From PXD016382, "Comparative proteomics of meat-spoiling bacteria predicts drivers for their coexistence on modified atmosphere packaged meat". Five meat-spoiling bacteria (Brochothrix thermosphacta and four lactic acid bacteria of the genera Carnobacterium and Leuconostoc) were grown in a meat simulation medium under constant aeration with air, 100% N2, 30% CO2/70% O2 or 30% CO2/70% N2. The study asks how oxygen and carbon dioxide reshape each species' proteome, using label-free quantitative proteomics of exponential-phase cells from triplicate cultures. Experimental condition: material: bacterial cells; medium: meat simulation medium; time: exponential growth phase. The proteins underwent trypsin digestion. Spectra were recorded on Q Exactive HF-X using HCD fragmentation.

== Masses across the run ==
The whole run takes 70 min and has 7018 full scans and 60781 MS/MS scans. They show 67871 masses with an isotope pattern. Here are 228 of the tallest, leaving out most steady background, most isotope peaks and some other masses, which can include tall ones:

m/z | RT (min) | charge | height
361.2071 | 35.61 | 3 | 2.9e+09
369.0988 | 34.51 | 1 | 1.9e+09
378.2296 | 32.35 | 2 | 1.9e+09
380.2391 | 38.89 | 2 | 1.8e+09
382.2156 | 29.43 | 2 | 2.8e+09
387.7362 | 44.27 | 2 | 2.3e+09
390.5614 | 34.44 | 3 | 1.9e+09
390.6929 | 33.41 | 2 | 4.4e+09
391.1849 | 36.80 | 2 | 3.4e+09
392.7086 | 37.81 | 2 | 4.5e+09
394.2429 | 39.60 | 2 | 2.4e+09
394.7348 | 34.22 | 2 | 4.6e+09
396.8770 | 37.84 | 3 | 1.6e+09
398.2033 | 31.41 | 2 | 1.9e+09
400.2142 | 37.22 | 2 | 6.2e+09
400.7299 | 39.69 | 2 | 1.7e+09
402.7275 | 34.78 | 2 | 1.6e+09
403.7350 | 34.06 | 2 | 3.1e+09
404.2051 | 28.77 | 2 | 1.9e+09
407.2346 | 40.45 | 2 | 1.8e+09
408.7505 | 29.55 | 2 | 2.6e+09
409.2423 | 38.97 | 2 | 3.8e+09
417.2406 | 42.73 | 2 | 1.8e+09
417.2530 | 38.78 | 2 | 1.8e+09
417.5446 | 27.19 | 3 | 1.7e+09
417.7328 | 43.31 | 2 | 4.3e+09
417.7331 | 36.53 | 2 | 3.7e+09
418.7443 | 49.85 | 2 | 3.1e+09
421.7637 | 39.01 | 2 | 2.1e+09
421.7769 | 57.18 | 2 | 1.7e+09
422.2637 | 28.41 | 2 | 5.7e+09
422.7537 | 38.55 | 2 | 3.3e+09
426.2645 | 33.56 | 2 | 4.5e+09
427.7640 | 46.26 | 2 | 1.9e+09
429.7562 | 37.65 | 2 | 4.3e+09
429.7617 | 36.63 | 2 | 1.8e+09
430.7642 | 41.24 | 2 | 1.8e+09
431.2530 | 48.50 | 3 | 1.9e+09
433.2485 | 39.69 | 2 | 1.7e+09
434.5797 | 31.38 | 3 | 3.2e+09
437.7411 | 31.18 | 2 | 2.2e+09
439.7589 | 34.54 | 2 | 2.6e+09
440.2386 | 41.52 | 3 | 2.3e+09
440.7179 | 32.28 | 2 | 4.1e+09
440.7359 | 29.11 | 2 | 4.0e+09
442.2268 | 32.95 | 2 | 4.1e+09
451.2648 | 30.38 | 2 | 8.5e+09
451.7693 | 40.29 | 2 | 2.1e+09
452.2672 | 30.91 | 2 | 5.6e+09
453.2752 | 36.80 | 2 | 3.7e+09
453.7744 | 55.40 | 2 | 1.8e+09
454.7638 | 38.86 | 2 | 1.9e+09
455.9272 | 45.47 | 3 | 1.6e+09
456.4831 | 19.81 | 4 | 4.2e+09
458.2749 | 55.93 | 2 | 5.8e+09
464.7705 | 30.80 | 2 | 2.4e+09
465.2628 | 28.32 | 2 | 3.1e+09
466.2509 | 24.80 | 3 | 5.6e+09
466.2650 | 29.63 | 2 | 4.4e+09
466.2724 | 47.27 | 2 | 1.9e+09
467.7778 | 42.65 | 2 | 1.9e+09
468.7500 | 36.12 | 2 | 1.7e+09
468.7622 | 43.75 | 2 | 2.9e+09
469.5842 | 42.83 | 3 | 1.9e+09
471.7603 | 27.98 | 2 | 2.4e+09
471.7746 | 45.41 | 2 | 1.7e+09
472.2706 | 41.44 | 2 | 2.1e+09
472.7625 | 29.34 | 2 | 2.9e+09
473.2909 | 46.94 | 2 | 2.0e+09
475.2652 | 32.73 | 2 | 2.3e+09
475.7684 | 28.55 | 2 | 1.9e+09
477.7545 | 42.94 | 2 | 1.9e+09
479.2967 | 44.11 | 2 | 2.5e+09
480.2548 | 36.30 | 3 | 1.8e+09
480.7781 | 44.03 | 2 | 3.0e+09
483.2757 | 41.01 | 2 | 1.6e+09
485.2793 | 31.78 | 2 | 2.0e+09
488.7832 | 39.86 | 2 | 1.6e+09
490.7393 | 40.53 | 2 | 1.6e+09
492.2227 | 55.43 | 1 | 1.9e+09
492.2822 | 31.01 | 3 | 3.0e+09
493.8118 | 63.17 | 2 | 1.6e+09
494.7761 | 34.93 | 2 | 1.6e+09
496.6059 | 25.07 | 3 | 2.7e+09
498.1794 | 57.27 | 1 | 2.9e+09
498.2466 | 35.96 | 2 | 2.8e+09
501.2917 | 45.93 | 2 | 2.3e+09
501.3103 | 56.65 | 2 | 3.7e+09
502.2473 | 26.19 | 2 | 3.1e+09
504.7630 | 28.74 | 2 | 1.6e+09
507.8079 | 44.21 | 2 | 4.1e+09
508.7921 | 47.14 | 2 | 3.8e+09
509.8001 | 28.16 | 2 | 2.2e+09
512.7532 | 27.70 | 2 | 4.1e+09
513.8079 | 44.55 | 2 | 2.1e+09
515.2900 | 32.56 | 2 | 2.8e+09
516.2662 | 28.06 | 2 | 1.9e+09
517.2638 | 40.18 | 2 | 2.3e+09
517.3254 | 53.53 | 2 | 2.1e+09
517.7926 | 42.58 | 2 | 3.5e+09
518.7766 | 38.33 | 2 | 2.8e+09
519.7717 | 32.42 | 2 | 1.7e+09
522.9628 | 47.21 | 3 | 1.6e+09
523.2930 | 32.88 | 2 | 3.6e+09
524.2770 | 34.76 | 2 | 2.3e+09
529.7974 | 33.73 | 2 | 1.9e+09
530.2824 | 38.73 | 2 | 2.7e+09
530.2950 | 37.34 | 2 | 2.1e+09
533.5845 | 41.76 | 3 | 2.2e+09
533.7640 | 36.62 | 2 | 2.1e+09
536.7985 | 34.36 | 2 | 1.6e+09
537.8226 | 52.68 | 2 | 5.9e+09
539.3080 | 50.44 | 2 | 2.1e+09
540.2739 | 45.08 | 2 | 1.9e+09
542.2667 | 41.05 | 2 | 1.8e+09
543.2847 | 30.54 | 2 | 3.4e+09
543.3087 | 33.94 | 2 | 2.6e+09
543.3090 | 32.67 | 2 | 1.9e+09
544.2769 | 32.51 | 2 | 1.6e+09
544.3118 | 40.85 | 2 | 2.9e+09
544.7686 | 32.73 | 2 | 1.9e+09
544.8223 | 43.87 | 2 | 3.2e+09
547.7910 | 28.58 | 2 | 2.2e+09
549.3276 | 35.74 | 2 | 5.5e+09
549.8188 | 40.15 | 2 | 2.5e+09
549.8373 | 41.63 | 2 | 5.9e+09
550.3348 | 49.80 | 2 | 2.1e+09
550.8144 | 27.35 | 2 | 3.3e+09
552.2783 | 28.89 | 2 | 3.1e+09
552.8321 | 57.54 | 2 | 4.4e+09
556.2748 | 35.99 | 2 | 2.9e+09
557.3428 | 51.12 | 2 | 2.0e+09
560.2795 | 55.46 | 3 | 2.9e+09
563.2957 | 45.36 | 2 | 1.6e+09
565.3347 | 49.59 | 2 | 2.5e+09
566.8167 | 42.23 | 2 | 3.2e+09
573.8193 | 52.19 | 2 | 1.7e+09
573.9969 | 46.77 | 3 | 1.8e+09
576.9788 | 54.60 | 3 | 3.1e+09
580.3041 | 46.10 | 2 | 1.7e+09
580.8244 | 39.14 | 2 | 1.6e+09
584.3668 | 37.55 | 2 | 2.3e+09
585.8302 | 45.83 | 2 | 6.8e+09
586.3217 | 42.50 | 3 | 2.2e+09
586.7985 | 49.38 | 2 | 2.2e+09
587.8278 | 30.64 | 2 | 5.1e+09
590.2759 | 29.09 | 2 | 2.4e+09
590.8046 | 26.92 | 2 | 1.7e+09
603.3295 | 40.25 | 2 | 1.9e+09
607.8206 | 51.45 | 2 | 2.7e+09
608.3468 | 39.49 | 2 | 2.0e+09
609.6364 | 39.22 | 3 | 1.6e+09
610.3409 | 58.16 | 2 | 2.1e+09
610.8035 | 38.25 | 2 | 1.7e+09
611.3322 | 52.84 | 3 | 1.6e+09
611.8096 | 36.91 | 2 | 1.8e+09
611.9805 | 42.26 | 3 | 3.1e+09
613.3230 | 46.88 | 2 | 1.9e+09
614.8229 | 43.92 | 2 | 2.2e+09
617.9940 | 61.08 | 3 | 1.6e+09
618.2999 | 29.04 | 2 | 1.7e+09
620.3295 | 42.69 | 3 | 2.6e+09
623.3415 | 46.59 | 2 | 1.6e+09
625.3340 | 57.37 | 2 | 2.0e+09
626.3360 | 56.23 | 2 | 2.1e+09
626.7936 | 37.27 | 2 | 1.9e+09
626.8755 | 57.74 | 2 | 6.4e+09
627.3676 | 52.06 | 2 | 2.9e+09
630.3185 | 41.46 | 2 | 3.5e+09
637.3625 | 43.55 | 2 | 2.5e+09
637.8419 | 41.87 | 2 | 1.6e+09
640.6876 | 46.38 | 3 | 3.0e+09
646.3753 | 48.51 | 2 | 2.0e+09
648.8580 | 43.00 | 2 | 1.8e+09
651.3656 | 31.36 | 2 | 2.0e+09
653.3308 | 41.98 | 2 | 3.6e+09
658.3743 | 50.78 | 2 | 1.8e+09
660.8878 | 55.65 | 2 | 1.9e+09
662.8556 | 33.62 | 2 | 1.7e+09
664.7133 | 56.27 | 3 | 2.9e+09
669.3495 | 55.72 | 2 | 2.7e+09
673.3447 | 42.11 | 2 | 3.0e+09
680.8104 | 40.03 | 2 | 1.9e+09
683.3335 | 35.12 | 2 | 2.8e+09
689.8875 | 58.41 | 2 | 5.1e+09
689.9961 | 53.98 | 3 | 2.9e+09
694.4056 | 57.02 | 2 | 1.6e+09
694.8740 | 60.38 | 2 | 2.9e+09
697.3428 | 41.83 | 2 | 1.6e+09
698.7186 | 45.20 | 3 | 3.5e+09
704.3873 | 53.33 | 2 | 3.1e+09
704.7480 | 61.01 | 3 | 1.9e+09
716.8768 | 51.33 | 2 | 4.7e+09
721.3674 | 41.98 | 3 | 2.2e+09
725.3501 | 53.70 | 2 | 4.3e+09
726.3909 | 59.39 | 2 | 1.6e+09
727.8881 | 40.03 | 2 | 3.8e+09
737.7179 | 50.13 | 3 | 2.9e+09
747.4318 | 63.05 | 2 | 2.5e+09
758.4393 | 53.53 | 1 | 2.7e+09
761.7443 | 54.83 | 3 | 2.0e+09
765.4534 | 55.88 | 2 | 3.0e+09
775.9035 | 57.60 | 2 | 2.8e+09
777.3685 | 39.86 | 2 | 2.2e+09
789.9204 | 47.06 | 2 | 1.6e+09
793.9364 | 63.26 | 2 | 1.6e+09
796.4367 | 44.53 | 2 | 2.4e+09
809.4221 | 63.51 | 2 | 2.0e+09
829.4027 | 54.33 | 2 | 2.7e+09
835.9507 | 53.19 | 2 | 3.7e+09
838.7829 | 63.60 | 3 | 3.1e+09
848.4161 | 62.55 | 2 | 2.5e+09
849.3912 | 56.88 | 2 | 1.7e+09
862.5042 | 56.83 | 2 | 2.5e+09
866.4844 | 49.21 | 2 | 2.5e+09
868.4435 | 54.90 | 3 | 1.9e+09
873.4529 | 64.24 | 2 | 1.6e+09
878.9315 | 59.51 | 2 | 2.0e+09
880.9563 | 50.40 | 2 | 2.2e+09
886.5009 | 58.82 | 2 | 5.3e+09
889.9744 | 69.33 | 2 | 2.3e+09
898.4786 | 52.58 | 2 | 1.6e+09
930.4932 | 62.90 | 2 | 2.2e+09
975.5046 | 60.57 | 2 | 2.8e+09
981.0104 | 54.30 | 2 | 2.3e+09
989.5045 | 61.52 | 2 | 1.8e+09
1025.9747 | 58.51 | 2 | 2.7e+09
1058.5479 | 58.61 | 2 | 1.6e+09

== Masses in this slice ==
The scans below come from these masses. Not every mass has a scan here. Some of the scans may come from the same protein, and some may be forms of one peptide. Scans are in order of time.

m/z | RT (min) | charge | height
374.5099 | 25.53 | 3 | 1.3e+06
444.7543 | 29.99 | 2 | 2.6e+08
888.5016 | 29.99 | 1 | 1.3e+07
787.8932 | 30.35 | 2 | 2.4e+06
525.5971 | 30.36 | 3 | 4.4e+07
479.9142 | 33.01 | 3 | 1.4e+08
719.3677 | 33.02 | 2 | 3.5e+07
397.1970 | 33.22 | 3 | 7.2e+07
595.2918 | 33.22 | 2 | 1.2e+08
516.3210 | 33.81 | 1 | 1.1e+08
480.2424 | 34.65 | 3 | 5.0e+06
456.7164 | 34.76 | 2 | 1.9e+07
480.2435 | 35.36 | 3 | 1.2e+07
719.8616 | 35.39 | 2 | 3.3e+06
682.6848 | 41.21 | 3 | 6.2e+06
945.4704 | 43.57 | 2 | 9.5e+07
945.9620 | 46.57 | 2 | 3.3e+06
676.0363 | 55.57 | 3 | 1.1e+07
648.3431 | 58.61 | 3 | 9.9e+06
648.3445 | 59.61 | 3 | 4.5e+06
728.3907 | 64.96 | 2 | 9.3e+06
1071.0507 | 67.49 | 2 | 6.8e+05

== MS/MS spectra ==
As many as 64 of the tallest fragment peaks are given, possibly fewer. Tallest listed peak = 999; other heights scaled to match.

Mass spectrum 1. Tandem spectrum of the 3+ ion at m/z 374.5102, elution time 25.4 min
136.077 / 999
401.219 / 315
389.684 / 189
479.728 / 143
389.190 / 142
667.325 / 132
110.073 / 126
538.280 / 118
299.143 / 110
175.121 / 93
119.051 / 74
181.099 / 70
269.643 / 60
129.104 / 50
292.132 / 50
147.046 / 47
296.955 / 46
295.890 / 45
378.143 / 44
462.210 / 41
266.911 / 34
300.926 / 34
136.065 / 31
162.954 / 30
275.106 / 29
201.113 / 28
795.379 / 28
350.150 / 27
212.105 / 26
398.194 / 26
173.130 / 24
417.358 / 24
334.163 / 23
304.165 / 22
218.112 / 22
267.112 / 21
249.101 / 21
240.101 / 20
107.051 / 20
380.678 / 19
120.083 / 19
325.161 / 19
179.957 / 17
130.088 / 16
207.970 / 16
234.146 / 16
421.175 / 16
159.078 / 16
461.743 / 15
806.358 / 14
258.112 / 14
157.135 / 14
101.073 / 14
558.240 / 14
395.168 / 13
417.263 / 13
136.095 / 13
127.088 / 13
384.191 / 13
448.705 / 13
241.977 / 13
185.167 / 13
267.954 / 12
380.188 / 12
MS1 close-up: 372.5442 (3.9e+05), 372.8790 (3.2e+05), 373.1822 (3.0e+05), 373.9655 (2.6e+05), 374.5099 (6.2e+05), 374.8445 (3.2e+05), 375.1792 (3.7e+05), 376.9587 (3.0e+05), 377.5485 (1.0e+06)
Top candidate: no peptide assigned

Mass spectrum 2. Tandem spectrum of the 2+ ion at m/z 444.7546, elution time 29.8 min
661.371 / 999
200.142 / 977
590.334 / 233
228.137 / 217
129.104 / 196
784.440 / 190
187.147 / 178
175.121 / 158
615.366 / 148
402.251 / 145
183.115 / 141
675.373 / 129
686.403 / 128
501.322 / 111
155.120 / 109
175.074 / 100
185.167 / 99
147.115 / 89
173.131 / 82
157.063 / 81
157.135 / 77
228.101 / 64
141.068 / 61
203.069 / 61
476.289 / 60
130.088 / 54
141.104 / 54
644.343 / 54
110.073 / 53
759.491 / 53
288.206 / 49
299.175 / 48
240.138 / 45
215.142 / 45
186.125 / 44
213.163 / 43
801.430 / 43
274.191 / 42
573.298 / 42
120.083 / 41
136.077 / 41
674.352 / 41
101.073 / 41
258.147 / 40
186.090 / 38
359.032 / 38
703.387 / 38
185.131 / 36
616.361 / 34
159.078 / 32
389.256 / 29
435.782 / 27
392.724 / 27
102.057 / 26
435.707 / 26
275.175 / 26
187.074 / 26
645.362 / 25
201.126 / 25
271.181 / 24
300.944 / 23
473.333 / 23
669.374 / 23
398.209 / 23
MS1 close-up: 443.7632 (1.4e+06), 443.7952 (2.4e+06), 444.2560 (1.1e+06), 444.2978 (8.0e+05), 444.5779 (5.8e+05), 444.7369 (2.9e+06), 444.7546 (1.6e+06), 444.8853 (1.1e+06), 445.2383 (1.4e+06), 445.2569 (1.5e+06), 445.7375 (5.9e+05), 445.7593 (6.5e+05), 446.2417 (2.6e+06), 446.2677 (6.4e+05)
Top candidate: NIANSTIR
Confidence in the match: confident
From: Phosphate-specific transport system accessory protein PhoU (phoU, A0AB35FY12)
Peak assignments:
- y1, 175.121
- y2, 288.206
- y3, 389.256
- y4, 476.289
- y5, 590.334
- y6, 661.371
- b2, 228.137
- b3, 299.175
- y6-NH3, 644.343
- a2, 200.142
- a3, 271.181
- IA-CO internal, 157.135
- IA internal, 185.131
- AN internal, 186.090
- TI-CO internal, 187.147
- TI internal, 215.142

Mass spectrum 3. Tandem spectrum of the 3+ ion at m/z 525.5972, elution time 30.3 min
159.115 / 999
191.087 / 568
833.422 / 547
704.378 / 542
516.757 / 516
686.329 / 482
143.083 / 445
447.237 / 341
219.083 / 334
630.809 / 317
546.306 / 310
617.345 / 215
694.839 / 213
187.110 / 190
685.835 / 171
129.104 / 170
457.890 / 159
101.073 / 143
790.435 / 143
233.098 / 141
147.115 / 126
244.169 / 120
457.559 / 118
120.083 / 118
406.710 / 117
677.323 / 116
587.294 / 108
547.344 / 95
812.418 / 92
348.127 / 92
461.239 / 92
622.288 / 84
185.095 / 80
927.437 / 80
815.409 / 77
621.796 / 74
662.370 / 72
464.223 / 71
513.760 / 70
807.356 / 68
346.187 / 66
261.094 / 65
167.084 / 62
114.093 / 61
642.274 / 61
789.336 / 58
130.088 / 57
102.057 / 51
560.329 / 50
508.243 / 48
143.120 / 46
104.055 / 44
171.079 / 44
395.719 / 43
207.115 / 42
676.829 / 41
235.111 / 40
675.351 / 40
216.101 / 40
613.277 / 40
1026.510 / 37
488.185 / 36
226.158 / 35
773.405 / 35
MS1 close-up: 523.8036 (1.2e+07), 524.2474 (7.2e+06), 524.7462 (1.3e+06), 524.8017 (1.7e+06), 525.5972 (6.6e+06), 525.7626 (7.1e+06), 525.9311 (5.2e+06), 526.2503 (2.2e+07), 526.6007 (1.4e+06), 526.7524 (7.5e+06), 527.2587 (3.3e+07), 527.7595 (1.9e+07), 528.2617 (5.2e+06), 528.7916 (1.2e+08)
Top candidate: SVQSFVDHDREGAK
Confidence in the match: confident
From: Phosphate-specific transport system accessory protein PhoU (phoU, A0AB35FY12)
Peak assignments:
- y1, 147.115
- y6, 675.351
- y7, 812.418
- y7²⁺, 406.710
- y8, 927.437
- y8²⁺, 464.223
- y9, 1026.510
- y9²⁺, 513.760
- y10²⁺, 587.294
- y11²⁺, 630.809
- y12²⁺, 694.839
- b2, 187.110
- y1-H2O, 129.104
- y1-NH3, 130.088
- y12-H2O²⁺, 685.835
- y12-NH3²⁺, 686.329
- a2, 159.115
- immonium Q, 101.073
- immonium E, 102.057
- immonium F, 120.083
Likely interfering peptide: SMESAVTNGR, charge 2, m/z 526.25; its peaks: b2 219.083, y3 346.187, b3 348.127, y4 447.237, y5 546.306, y6 617.345, y7 704.378, y8 833.422

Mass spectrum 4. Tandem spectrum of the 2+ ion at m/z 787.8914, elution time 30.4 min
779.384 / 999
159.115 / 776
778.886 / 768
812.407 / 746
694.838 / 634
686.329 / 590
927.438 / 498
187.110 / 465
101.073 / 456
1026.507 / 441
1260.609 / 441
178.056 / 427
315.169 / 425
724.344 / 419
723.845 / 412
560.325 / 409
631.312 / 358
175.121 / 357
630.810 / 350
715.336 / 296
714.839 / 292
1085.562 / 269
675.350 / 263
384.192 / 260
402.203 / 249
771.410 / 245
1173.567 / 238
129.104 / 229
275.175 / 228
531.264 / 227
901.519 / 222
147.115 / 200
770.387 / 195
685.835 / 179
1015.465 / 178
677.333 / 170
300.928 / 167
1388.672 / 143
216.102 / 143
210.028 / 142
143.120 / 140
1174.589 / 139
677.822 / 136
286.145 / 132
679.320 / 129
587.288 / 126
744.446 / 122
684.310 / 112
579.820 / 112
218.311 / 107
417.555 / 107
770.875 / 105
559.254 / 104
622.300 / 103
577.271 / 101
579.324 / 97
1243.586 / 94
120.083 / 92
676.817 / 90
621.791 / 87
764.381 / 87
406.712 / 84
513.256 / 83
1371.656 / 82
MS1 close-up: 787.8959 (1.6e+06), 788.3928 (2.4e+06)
The same neutral mass as scan 3, in a different charge state and at about the same time. Recurring here: that scan's y6, y7, y7²⁺, y8, y9, y10²⁺, y11²⁺ and y12²⁺.
Top candidate: SVQSFVDHDREGAK
Confidence in the match: confident
From: Phosphate-specific transport system accessory protein PhoU (phoU, A0AB35FY12)
Peak assignments:
- y1, 147.115
- y3, 275.175
- y5, 560.325
- y6, 675.350
- y7, 812.407
- y7²⁺, 406.712
- y8, 927.438
- y9, 1026.507
- y10, 1173.567
- y10²⁺, 587.288
- y11, 1260.609
- y11²⁺, 630.810
- y12, 1388.672
- y12²⁺, 694.838
- b2, 187.110
- b3, 315.169
- b4, 402.203
- b9, 1015.465
- b12²⁺, 679.320
- b13²⁺, 714.839
- y1-H2O, 129.104
- y11-NH3, 1243.586
- y11-NH3²⁺, 622.300
- y12-NH3, 1371.656
- y12-H2O²⁺, 685.835
- y12-NH3²⁺, 686.329
- b4-H2O, 384.192
- b5-H2O, 531.264
- b6-NH3, 631.312
- a2, 159.115
- parent-H2O²⁺, 778.886
- parent-NH3²⁺, 779.384
- QS internal, 216.102
- immonium Q, 101.073
- immonium F, 120.083
- b13²⁺ 13C, 715.336

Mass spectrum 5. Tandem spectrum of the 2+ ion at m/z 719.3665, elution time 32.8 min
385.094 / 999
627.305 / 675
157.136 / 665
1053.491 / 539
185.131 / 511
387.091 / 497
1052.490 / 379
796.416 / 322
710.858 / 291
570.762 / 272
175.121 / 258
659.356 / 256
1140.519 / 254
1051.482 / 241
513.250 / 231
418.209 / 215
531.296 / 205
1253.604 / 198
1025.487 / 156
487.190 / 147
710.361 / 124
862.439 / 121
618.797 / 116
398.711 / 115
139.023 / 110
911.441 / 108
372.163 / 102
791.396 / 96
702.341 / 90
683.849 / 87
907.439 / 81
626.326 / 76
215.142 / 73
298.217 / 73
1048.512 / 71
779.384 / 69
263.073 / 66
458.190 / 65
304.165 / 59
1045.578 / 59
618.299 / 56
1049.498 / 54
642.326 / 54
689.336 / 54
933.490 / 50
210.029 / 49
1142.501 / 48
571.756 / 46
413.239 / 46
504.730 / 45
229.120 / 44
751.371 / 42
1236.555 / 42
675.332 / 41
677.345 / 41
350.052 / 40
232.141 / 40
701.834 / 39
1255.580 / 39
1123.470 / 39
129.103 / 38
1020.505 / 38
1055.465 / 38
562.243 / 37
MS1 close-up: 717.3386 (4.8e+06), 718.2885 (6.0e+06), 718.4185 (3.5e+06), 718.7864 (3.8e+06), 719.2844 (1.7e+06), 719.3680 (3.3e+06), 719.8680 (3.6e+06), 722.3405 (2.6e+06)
Top candidate: AILDNDHQINER
Confidence in the match: confident
From: Phosphate-specific transport system accessory protein PhoU (phoU, A0AB35FY12)
Peak assignments:
- y1, 175.121
- y2, 304.165
- y3, 418.209
- y4, 531.296
- y5, 659.356
- y6, 796.416
- y6²⁺, 398.711
- y7, 911.441
- y8, 1025.487
- y8²⁺, 513.250
- y9, 1140.519
- y9²⁺, 570.762
- y10, 1253.604
- y10²⁺, 627.305
- y11²⁺, 683.849
- b2, 185.131
- b3, 298.217
- b8, 907.439
- y5-NH3, 642.326
- y6-NH3, 779.384
- y8-NH3²⁺, 504.730
- y9-NH3²⁺, 562.243
- y10-H2O²⁺, 618.299
- y10-NH3²⁺, 618.797
- y11-NH3²⁺, 675.332
- a2, 157.136
- parent-H2O²⁺, 710.361
- parent-NH3²⁺, 710.858
- LD internal, 229.120

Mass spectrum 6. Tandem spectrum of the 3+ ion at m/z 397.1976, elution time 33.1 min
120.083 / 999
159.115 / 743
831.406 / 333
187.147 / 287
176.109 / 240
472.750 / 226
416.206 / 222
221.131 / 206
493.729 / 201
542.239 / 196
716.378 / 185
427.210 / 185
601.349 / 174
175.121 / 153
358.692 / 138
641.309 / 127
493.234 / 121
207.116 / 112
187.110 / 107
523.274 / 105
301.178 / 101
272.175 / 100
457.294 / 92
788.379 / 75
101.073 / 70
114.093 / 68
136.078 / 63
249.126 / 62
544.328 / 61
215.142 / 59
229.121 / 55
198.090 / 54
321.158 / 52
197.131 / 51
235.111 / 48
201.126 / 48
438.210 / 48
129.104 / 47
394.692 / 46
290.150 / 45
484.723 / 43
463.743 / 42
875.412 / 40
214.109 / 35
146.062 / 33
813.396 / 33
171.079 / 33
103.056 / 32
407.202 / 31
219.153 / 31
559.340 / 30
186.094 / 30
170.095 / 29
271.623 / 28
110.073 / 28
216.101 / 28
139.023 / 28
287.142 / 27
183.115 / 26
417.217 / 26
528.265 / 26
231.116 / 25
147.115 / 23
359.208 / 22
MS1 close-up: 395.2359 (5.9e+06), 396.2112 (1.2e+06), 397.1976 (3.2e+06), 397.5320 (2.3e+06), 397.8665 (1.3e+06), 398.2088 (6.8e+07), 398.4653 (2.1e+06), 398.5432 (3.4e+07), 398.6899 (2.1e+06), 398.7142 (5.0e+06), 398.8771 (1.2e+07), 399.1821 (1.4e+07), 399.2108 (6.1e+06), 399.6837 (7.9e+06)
Against scan 4, this peptide measures about 385.20 Da lighter. The peaks in common include that scan's b2. Shifted by that mass, divided by the ion's charge: that scan's y6 to 290.150 (y2 here), y7 to 427.210 (y3 here), y7²⁺ to 214.109 (y3²⁺ here), y8 to 542.239 (y4 here), y9 to 641.309 (y5 here).
Top candidate: SVQSFVDHDR
Confidence in the match: confident
From: Phosphate-specific transport system accessory protein PhoU (phoU, A0AB35FY12)
Peak assignments:
- y1, 175.121
- y2, 290.150
- y3, 427.210
- y3²⁺, 214.109
- y4, 542.239
- y4²⁺, 271.623
- y5, 641.309
- y5²⁺, 321.158
- y6, 788.379
- y6²⁺, 394.692
- y7, 875.412
- y7²⁺, 438.210
- b2, 187.110
- y8-H2O²⁺, 493.234
- y8-NH3²⁺, 493.729
- a2, 159.115
- QS-H2O internal, 198.090
- SF-CO internal, 207.116
- QS internal, 216.101
- SF internal, 235.111
- immonium Q, 101.073
- immonium H, 110.073
- immonium F, 120.083

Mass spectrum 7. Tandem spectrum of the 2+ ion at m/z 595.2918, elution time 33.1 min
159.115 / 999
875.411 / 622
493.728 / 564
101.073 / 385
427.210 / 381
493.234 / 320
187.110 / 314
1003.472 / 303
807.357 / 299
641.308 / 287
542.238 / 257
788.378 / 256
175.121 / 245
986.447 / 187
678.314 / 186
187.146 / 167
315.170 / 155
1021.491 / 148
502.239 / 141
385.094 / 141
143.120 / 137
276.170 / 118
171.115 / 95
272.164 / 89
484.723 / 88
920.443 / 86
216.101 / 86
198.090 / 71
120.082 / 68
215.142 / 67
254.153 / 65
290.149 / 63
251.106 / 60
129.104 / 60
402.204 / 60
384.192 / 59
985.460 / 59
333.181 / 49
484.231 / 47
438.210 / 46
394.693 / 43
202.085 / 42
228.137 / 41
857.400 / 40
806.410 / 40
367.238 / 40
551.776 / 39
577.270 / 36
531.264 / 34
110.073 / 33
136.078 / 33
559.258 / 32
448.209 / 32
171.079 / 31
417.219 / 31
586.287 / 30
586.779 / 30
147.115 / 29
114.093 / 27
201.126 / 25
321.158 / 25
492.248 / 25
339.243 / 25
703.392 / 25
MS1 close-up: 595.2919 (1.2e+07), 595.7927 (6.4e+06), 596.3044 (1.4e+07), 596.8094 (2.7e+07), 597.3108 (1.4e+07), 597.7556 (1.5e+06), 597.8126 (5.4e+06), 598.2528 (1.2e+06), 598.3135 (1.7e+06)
Same neutral mass as scan 6, at another charge and at about the same time. The peaks in common include scan 6's y3, y4, y5, y5²⁺, y6, y6²⁺, y7 and y7²⁺.
Top candidate: SVQSFVDHDR
Confidence in the match: confident
From: Phosphate-specific transport system accessory protein PhoU (phoU, A0AB35FY12)
Peak assignments:
- y1, 175.121
- y2, 290.149
- y3, 427.210
- y4, 542.238
- y5, 641.308
- y5²⁺, 321.158
- y6, 788.378
- y6²⁺, 394.693
- y7, 875.411
- y7²⁺, 438.210
- y8, 1003.472
- y8²⁺, 502.239
- y9²⁺, 551.776
- b2, 187.110
- b3, 315.170
- b4, 402.204
- y7-H2O, 857.400
- y8-H2O, 985.460
- y8-NH3, 986.447
- y8-H2O²⁺, 493.234
- y8-NH3²⁺, 493.728
- b4-H2O, 384.192
- b5-H2O, 531.264
- a2, 159.115
- parent-H2O²⁺, 586.287
- parent-NH3²⁺, 586.779
- QS-H2O internal, 198.090
- QS internal, 216.101
- VQ internal, 228.137
- immonium Q, 101.073
- immonium H, 110.073
- immonium F, 120.082

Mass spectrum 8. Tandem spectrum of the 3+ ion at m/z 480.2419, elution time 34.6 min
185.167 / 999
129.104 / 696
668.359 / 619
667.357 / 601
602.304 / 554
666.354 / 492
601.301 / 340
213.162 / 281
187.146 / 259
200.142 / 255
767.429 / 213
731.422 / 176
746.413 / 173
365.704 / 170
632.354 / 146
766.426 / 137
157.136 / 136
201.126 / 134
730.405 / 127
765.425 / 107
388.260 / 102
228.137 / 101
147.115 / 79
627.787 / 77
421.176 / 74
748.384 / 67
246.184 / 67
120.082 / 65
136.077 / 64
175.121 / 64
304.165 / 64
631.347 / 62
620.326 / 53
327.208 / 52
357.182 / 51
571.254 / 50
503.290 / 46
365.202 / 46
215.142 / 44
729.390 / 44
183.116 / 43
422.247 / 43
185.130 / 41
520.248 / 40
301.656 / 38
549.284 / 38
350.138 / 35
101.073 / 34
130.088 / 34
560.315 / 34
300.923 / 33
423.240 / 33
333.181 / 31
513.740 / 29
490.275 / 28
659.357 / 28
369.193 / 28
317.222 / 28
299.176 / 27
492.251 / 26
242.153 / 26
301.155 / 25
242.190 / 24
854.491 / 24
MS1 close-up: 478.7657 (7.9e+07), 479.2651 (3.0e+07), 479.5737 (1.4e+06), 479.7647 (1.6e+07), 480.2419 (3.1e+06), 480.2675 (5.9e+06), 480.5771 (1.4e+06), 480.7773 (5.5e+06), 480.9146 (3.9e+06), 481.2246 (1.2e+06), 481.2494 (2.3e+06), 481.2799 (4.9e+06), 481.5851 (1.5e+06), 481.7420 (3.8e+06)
Compared with scan 5, the neutral mass is about 0.99 Da heavier. Recurring here: that scan's b2, y1, y2 and y5. Shifted by that mass, divided by the ion's charge: scan 5's y8²⁺ to 513.740, y9²⁺ to 571.254.
Top candidate: AILDN(+0.98)DHQINER
Confidence in the match: leaning
From: Phosphate-specific transport system accessory protein PhoU (phoU, A0AB35FY12), if the peptide is right
Peak assignments:
- y1, 175.121
- y2, 304.165
- y5, 659.357
- y8²⁺, 513.740
- y9²⁺, 571.254
- b2, 185.130
- a2, 157.136
- immonium Q, 101.073

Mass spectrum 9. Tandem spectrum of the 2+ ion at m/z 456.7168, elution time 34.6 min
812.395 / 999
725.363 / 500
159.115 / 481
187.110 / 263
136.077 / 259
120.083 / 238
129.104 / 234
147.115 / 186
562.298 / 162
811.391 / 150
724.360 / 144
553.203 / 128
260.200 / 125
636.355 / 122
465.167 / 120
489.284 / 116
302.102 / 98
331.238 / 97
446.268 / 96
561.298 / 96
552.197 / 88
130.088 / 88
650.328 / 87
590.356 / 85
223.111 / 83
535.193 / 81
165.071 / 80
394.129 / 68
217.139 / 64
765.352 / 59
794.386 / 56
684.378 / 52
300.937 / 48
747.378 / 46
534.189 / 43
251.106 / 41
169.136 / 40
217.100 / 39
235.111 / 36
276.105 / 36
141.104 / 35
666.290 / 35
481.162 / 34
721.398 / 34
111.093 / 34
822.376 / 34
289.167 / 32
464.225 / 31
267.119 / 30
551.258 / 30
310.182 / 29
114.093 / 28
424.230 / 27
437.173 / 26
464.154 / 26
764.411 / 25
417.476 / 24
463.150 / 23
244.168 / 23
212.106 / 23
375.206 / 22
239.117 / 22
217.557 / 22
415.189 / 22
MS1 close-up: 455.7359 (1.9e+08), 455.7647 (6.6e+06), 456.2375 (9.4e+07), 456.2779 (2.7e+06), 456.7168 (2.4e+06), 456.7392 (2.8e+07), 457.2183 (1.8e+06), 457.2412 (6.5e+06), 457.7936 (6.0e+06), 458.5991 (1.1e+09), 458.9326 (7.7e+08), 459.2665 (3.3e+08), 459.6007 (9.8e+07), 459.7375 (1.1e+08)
Top candidate: FDSVEGMK
Confidence in the match: fairly confident
From: Phosphate-specific transport system accessory protein PhoU (phoU, A0AB35FY12)
Peak assignments:
- y1, 147.115
- y4, 464.225
- y6, 650.328
- y7, 765.352
- y1-NH3, 130.088
- a2, 235.111
- immonium F, 120.083

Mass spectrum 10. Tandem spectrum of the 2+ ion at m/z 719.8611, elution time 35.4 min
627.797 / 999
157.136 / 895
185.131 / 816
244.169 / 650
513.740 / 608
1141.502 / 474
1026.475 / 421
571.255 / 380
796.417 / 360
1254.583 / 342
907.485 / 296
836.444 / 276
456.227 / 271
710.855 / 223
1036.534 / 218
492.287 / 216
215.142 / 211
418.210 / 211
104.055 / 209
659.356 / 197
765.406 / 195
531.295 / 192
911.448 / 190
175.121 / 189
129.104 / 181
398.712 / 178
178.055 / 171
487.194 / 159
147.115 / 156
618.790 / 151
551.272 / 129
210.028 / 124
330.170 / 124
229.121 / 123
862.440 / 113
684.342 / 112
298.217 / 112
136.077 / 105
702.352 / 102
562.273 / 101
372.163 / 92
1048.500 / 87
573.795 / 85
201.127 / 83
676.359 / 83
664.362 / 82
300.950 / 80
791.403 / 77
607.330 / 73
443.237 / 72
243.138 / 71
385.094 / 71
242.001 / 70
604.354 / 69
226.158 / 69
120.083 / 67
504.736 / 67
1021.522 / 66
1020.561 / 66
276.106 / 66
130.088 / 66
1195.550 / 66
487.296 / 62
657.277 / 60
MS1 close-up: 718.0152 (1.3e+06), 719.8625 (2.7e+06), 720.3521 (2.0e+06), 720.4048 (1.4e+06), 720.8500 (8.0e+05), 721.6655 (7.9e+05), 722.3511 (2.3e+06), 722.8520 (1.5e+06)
Compared with scan 5, the neutral mass is about 0.99 Da heavier. The peaks in common include that scan's b3, y1, y3, y4, y5, y6, y6²⁺ and y7. Moved by the same mass, divided by the ion's charge: that scan's y8 to 1026.475, y8²⁺ to 513.740, y9 to 1141.502, y9²⁺ to 571.255, y10 to 1254.583.
Top candidate: AILDN(+0.98)DHQINER
Confidence in the match: confident
From: Phosphate-specific transport system accessory protein PhoU (phoU, A0AB35FY12)
Peak assignments:
- y1, 175.121
- y3, 418.210
- y4, 531.295
- y5, 659.356
- y6, 796.417
- y6²⁺, 398.712
- y7, 911.448
- y7²⁺, 456.227
- y8, 1026.475
- y8²⁺, 513.740
- y9, 1141.502
- y9²⁺, 571.255
- y10, 1254.583
- y10²⁺, 627.797
- y11²⁺, 684.342
- b2, 185.131
- b3, 298.217
- y8-H2O²⁺, 504.736
- y10-H2O²⁺, 618.790
- a2, 157.136
- parent-H2O²⁺, 710.855
- LD-CO internal, 201.127
- LD internal, 229.121

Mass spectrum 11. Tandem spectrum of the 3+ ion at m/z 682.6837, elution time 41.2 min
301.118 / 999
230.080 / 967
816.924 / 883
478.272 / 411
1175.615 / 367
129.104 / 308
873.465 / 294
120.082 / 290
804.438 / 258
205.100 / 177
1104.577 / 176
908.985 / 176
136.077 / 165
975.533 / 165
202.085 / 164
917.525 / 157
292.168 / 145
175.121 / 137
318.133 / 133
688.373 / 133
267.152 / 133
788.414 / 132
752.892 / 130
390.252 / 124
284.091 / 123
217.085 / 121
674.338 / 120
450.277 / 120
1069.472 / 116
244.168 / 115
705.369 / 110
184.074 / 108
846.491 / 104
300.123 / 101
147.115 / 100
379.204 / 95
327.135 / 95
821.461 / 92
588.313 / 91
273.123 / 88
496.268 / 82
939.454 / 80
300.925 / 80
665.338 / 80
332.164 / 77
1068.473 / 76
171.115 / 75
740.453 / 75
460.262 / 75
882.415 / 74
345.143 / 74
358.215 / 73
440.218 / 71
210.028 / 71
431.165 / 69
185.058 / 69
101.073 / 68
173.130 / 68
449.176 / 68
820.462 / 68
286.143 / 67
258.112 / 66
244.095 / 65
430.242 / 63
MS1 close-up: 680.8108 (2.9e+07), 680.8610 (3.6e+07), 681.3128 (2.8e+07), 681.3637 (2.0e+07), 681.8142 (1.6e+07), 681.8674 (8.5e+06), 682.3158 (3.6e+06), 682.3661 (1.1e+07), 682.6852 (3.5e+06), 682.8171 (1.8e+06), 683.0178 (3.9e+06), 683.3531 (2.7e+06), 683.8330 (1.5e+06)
Top candidate: NDALGAESIAEENQTLSKR
Confidence in the match: confident
From: Phosphate-specific transport system accessory protein PhoU (phoU, A0AB35FY12)
Peak assignments:
- y1, 175.121
- y3, 390.252
- y7, 846.491
- y8, 975.533
- y9, 1104.577
- y10, 1175.615
- y10²⁺, 588.313
- y12²⁺, 688.373
- y13²⁺, 752.892
- y14²⁺, 788.414
- y15²⁺, 816.924
- y16²⁺, 873.465
- y17²⁺, 908.985
- b2, 230.080
- b3, 301.118
- y6-NH3²⁺, 358.215
- b3-NH3, 284.091
- a2, 202.085
- a3, 273.123
- LG internal, 171.115
- EN internal, 244.095
- GAE internal, 258.112
- GAES internal, 345.143
- immonium Q, 101.073
Likely interfering peptide: TDTMIVM(+15.99)TVNPK, charge 2, m/z 683.35; its peaks: y1 147.115, b2 217.085, y2 244.168, b3 318.133, b4 449.176, y6 705.369, y7 804.438, y8 917.525

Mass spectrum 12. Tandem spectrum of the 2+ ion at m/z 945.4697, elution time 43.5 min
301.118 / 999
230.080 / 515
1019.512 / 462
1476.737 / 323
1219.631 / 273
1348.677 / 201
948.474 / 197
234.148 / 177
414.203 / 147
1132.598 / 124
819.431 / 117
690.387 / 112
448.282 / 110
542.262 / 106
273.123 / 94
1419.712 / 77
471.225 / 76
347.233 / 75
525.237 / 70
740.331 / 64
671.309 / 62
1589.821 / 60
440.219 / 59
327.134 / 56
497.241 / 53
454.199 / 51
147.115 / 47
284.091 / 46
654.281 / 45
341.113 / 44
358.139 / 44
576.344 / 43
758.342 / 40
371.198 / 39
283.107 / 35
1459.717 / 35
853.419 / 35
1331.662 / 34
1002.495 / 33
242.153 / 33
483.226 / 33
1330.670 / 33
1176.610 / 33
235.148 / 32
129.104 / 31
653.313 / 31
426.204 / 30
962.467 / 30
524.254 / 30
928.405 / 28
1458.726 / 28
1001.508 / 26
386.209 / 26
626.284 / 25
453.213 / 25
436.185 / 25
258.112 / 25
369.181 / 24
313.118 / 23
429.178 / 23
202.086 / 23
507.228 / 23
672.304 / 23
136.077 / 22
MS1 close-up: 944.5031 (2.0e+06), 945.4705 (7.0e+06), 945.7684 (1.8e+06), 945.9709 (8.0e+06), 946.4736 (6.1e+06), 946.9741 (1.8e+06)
Compared with scan 11, the neutral mass is about 156.10 Da lighter. Recurring here: scan 11's b2 and b3. Moved by the same mass: scan 11's y3 to 234.148 (y2 here), y7 to 690.387 (y6 here), y8 to 819.431 (y7 here), y9 to 948.474 (y8 here), y10 to 1019.512 (y9 here).
Top candidate: NDALGAESIAEENQTLSK
Confidence in the match: confident
From: Phosphate-specific transport system accessory protein PhoU (phoU, A0AB35FY12)
Peak assignments:
- y1, 147.115
- y2, 234.148
- y3, 347.233
- y4, 448.282
- y5, 576.344
- y6, 690.387
- y7, 819.431
- y8, 948.474
- y9, 1019.512
- y10, 1132.598
- y11, 1219.631
- y12, 1348.677
- y13, 1419.712
- y14, 1476.737
- y15, 1589.821
- b2, 230.080
- b3, 301.118
- b4, 414.203
- b5, 471.225
- b6, 542.262
- b7, 671.309
- b8, 758.342
- y1-H2O, 129.104
- y9-H2O, 1001.508
- y9-NH3, 1002.495
- y12-H2O, 1330.670
- y14-H2O, 1458.726
- y14-NH3, 1459.717
- b3-H2O, 283.107
- b3-NH3, 284.091
- b5-H2O, 453.213
- b5-NH3, 454.199
- b6-H2O, 524.254
- b6-NH3, 525.237
- b7-NH3, 654.281
- b8-H2O, 740.331
- b9-H2O, 853.419
- a2, 202.086
- a3, 273.123
- a4, 386.209
- ALG internal, 242.153
- GAE internal, 258.112
- LGAE internal, 371.198

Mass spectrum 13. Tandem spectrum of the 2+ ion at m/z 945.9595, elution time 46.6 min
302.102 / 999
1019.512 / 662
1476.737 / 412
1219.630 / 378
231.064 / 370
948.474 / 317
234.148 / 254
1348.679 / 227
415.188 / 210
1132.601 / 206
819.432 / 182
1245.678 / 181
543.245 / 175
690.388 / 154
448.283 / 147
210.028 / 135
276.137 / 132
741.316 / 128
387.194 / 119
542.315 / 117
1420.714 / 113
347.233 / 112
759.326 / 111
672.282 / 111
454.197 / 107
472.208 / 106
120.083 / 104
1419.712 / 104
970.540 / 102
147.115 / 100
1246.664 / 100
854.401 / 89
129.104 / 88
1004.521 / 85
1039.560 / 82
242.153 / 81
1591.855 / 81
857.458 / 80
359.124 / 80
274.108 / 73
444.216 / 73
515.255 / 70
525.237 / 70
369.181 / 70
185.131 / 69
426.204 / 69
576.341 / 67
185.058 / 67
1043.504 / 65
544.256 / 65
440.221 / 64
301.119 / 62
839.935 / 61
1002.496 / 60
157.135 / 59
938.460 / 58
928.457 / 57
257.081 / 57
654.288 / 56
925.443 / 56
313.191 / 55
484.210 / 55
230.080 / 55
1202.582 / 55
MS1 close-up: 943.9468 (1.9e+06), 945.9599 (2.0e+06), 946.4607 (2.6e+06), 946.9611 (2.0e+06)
Relative to scan 12, the neutral mass is about 0.98 Da heavier. The peaks in common include that scan's y7, y8, y9, y10, y11, y12, y13 and y14. Moved by the same mass: scan 12's b2 to 231.064, b3 to 302.102, b4 to 415.188, b5 to 472.208, b6 to 543.245.
Top candidate: N(+0.98)DALGAESIAEENQTLSK
Confidence in the match: confident
From: Phosphate-specific transport system accessory protein PhoU (phoU, A0AB35FY12)
Peak assignments:
- y1, 147.115
- y2, 234.148
- y3, 347.233
- y4, 448.283
- y5, 576.341
- y6, 690.388
- y7, 819.432
- y8, 948.474
- y9, 1019.512
- y10, 1132.601
- y11, 1219.630
- y12, 1348.679
- y13, 1419.712
- y14, 1476.737
- b2, 231.064
- b3, 302.102
- b4, 415.188
- b5, 472.208
- b6, 543.245
- b8, 759.326
- y1-H2O, 129.104
- y9-NH3, 1002.496
- b5-H2O, 454.197
- b6-H2O, 525.237
- b7-H2O, 654.288
- b8-H2O, 741.316
- b9-H2O, 854.401
- b10-H2O, 925.443
- a3, 274.108
- a4, 387.194
- a5, 444.216
- a6, 515.255
- AL-CO internal, 157.135
- AL internal, 185.131
- ALG internal, 242.153
- ALGA internal, 313.191
- y13 13C, 1420.714

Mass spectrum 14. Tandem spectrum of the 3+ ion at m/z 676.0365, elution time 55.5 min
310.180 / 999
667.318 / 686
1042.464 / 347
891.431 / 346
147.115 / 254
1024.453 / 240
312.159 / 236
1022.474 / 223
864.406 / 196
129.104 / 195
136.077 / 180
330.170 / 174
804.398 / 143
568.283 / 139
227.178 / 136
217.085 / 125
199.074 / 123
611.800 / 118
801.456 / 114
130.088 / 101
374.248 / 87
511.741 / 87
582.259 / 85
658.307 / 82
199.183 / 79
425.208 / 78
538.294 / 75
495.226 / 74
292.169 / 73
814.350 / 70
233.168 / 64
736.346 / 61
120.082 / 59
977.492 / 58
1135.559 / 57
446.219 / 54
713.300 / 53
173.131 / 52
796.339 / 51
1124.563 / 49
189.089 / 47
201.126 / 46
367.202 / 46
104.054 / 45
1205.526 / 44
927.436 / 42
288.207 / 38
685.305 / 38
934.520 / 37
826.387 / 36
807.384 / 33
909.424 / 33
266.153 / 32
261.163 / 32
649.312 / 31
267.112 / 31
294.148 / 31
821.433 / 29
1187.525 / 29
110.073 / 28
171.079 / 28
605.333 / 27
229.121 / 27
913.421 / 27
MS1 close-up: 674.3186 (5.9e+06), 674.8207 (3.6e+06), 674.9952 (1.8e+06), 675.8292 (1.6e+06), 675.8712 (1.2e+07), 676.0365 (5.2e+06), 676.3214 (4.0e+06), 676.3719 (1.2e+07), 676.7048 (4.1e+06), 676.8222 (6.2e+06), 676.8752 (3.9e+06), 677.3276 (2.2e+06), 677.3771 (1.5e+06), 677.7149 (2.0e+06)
Top candidate: KTFEMIALYQPVTTDLR
Confidence in the match: fairly confident
From: Phosphate-specific transport system accessory protein PhoU (phoU, A0AB35FY12)
Peak assignments:
- y2, 288.207
- y5, 605.333
- y7, 801.456
- b7, 821.433
- b8, 934.520
- immonium M, 104.054
- immonium F, 120.082
- immonium Y, 136.077
Likely interfering peptide: ILFIGAGANDFGR, charge 2, m/z 675.87; its peaks: b2 227.178, b3 374.248, y7 736.346, y8 807.384, y9 864.406, y10 977.492, y11 1124.563

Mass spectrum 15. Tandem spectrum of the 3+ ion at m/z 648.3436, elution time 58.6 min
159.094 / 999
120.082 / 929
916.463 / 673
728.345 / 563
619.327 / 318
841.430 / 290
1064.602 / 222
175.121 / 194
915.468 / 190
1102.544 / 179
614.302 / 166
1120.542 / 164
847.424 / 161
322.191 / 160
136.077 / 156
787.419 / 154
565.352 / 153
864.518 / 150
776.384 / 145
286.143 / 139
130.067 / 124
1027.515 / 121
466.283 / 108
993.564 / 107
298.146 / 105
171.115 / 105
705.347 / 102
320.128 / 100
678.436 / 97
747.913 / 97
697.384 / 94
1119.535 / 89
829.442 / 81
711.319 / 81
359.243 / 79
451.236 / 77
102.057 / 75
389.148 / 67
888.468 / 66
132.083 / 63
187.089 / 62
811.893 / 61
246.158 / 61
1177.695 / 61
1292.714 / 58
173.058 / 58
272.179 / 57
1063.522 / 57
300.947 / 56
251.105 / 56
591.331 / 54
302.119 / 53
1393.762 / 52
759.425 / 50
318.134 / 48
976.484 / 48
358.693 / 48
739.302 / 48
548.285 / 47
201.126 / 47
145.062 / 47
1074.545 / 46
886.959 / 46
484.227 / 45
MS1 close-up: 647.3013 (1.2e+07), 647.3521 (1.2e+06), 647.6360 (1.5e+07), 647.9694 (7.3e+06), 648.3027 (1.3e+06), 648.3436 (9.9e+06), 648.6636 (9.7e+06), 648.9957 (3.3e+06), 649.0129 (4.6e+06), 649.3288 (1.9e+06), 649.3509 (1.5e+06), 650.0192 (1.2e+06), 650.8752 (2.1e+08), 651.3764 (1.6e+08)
Top candidate: IGDYTTDIAEWIVYKR
Confidence in the match: confident
From: Phosphate-specific transport system accessory protein PhoU (phoU, A0AB35FY12)
Peak assignments:
- y1, 175.121
- y3, 466.283
- y4, 565.352
- y5, 678.436
- y6, 864.518
- y7, 993.564
- y8, 1064.602
- y9, 1177.695
- y10, 1292.714
- y11, 1393.762
- y11²⁺, 697.384
- y12²⁺, 747.913
- y13²⁺, 829.442
- y14²⁺, 886.959
- y15²⁺, 915.468
- b2, 171.115
- b3, 286.143
- TTD internal, 318.134
- immonium E, 102.057
- immonium Y, 136.077
- immonium W, 159.094

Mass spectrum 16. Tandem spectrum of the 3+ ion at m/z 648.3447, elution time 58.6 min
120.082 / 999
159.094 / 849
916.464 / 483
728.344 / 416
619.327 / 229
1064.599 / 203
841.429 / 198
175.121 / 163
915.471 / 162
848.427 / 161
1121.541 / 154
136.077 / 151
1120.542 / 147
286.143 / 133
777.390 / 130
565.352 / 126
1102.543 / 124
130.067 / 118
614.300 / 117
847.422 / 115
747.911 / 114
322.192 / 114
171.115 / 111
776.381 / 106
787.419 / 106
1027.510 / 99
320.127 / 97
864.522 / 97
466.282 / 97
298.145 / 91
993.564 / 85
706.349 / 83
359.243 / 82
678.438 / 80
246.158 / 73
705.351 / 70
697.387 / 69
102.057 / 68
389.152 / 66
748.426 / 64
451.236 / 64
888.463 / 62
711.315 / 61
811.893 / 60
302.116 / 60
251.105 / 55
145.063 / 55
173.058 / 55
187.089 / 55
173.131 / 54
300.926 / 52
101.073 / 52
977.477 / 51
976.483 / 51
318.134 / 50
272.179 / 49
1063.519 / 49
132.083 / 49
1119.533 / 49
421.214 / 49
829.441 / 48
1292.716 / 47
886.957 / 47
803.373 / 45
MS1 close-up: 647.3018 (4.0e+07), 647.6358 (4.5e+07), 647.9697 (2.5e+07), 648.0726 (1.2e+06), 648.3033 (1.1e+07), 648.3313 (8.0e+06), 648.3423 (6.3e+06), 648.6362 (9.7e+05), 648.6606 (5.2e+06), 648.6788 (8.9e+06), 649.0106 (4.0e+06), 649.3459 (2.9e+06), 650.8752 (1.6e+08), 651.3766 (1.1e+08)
Same precursor as scan 15 and at about the same time. Recurring here: that scan's y7, y8, y10, y11²⁺, y12²⁺, y13²⁺, y14²⁺ and y15²⁺.
Top candidate: IGDYTTDIAEWIVYKR
Confidence in the match: confident
From: Phosphate-specific transport system accessory protein PhoU (phoU, A0AB35FY12)
Peak assignments:
- y1, 175.121
- y3, 466.282
- y4, 565.352
- y5, 678.438
- y6, 864.522
- y7, 993.564
- y8, 1064.599
- y10, 1292.716
- y11²⁺, 697.387
- y12²⁺, 747.911
- y13²⁺, 829.441
- y14²⁺, 886.957
- y15²⁺, 915.471
- b2, 171.115
- b3, 286.143
- TTD internal, 318.134
- immonium E, 102.057
- immonium Y, 136.077
- immonium W, 159.094

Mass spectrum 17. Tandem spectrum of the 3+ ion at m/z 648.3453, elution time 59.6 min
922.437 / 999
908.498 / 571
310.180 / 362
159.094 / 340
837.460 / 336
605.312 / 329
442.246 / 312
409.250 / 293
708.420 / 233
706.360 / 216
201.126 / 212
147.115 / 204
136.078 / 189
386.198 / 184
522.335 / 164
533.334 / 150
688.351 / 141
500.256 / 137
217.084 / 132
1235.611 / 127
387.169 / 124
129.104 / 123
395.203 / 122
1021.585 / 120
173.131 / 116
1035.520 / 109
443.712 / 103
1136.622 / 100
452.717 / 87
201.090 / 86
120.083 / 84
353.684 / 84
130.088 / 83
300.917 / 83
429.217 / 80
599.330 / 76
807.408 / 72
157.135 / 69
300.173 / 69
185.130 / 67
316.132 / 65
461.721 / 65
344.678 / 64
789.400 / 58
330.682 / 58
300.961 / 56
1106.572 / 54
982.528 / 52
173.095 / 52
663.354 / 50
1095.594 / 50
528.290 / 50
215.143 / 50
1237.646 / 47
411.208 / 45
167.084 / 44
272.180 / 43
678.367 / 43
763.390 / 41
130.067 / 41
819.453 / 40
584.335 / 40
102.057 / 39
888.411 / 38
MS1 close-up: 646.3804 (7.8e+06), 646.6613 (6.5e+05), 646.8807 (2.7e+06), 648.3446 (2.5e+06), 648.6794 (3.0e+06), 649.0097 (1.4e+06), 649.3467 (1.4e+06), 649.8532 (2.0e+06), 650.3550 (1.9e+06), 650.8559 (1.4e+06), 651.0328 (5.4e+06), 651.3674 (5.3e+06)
Top candidate: RIGDYTTDIAEWIVYK
Confidence in the match: confident
From: Phosphate-specific transport system accessory protein PhoU (phoU, A0AB35FY12)
Peak assignments:
- y1, 147.115
- y2, 310.180
- y3, 409.250
- y4, 522.335
- y5, 708.420
- y6, 837.460
- y7, 908.498
- y8, 1021.585
- y9, 1136.622
- b4, 442.246
- b5, 605.312
- b6, 706.360
- b6²⁺, 353.684
- b7, 807.408
- b8, 922.437
- b8²⁺, 461.721
- b9, 1035.520
- b11, 1235.611
- y1-H2O, 129.104
- y1-NH3, 130.088
- y6-H2O, 819.453
- b6-H2O, 688.351
- b6-H2O²⁺, 344.678
- b7-H2O, 789.400
- b7-H2O²⁺, 395.203
- b8-H2O²⁺, 452.717
- a6, 678.367
- IA-CO internal, 157.135
- AE-CO internal, 173.095
- IA internal, 185.130
- AE internal, 201.090
- TD internal, 217.084
- WI-CO internal, 272.180
- WI internal, 300.173
- EW internal, 316.132
- AEW internal, 387.169
- EWI-H2O internal, 411.208
- EWI internal, 429.217
- IAEW internal, 500.256
- EWIV internal, 528.290
- immonium E, 102.057
- immonium Y, 136.078
- immonium W, 159.094

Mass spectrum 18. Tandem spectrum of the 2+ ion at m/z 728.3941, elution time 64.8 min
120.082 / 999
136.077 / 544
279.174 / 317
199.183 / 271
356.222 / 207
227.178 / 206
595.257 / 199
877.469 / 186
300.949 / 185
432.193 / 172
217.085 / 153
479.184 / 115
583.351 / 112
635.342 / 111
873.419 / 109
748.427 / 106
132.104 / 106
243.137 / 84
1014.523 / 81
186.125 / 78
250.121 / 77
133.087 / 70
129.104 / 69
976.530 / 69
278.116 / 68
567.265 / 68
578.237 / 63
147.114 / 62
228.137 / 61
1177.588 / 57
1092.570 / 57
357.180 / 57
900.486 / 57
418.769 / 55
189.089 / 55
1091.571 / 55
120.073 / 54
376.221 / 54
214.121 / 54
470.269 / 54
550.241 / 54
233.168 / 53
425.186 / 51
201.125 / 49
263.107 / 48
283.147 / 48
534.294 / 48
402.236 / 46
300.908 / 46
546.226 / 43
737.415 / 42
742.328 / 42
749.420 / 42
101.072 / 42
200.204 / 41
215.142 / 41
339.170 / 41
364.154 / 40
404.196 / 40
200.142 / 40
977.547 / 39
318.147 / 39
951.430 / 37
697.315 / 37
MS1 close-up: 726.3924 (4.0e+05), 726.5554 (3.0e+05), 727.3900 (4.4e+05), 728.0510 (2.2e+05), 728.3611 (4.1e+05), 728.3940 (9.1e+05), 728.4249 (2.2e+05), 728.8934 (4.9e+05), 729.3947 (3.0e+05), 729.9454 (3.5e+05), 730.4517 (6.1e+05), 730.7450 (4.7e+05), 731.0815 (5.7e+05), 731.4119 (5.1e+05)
Top candidate: IIELNPGYNYFI
Confidence in the match: fairly confident
From: Phosphate-specific transport system accessory protein PhoU (phoU, A0AB35FY12)
Peak assignments:
- y1, 132.104
- y2, 279.174
- y7, 873.419
- b2, 227.178
- b3, 356.222
- b5, 583.351
- b7, 737.415
- b8, 900.486
- b9, 1014.523
- b10, 1177.588
- a2, 199.183
- LN-CO internal, 200.142
- IE-CO internal, 215.142
- LN internal, 228.137
- IE internal, 243.137
- YN-CO internal, 250.121
- YN internal, 278.116
- PGY internal, 318.147
- ELN-H2O internal, 339.170
- ELN internal, 357.180
- NYF internal, 425.186
- NPGY internal, 432.193
- IELN internal, 470.269
- PGYNY internal, 595.257
- PGYNYF internal, 742.328
- immonium F, 120.082
- immonium Y, 136.077

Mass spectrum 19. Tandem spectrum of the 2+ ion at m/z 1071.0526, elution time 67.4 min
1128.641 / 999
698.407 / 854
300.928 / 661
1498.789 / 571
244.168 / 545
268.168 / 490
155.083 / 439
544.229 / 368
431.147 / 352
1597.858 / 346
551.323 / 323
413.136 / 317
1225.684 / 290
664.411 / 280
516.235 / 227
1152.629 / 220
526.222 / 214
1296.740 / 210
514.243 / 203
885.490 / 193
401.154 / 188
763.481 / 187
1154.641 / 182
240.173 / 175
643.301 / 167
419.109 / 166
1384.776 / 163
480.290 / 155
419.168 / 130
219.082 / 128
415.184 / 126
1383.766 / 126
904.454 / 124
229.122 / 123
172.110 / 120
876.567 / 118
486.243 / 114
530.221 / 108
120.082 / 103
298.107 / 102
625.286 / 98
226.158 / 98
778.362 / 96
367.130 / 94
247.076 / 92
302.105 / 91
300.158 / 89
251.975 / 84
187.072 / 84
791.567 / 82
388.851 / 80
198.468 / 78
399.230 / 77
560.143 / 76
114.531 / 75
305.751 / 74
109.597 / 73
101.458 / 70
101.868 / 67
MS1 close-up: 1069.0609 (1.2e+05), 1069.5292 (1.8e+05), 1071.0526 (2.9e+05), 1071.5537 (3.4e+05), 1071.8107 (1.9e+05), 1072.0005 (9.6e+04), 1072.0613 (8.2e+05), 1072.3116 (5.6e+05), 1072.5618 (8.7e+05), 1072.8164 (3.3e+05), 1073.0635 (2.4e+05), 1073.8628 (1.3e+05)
Top candidate: EDADLVDSAADYLVIAGYLK
Confidence in the match: confident
From: Phosphate-specific transport system accessory protein PhoU (phoU, A0AB35FY12)
Peak assignments:
- y4, 480.290
- y5, 551.323
- y6, 664.411
- y7, 763.481
- y8, 876.567
- y10, 1154.641
- y11, 1225.684
- y12, 1296.740
- y13, 1383.766
- y14, 1498.789
- y15, 1597.858
- b4, 431.147
- b5, 544.229
- b6, 643.301
- b3-H2O, 298.107
- b4-H2O, 413.136
- b5-H2O, 526.222
- b6-H2O, 625.286
- a5, 516.235
- ADL internal, 300.158
- ADLV internal, 399.230
- DADL internal, 415.184
- y13 13C, 1384.776

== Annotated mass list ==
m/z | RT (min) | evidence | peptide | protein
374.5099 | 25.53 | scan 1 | not assigned | -
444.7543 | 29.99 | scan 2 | NIANSTIR | phoU
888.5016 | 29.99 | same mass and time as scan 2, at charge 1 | NIANSTIR | phoU
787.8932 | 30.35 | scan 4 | SVQSFVDHDREGAK | phoU
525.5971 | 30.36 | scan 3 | SVQSFVDHDREGAK | phoU
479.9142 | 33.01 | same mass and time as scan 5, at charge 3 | AILDNDHQINER | phoU
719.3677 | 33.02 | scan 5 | AILDNDHQINER | phoU
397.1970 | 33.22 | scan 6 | SVQSFVDHDR | phoU
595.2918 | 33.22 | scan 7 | SVQSFVDHDR | phoU
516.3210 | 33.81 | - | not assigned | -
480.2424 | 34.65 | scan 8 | AILDN(+0.98)DHQINER (uncertain) | phoU, if the peptide is right
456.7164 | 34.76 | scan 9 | FDSVEGMK | phoU
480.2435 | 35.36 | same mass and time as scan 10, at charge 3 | AILDN(+0.98)DHQINER | phoU
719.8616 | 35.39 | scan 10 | AILDN(+0.98)DHQINER | phoU
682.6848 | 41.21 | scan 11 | NDALGAESIAEENQTLSKR | phoU
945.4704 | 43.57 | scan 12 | NDALGAESIAEENQTLSK | phoU
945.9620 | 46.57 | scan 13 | N(+0.98)DALGAESIAEENQTLSK | phoU
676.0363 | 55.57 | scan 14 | KTFEMIALYQPVTTDLR | phoU
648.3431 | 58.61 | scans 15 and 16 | IGDYTTDIAEWIVYKR | phoU
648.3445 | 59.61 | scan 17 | RIGDYTTDIAEWIVYK | phoU
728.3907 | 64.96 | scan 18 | IIELNPGYNYFI | phoU
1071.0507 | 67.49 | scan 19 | EDADLVDSAADYLVIAGYLK | phoU

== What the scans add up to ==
- Scans 2, 3, 4, 5, 6, 7, 9, 10, 11, 12, 13, 14, 15, 16, 17, 18 and 19: 12 peptides of Phosphate-specific transport system accessory protein PhoU (phoU, A0AB35FY12). These scans cover residues 30-55, 62-78, 99-106, 141-159, 165-209 and 213-224 of its 224 residues. Scan 8 may belong here too.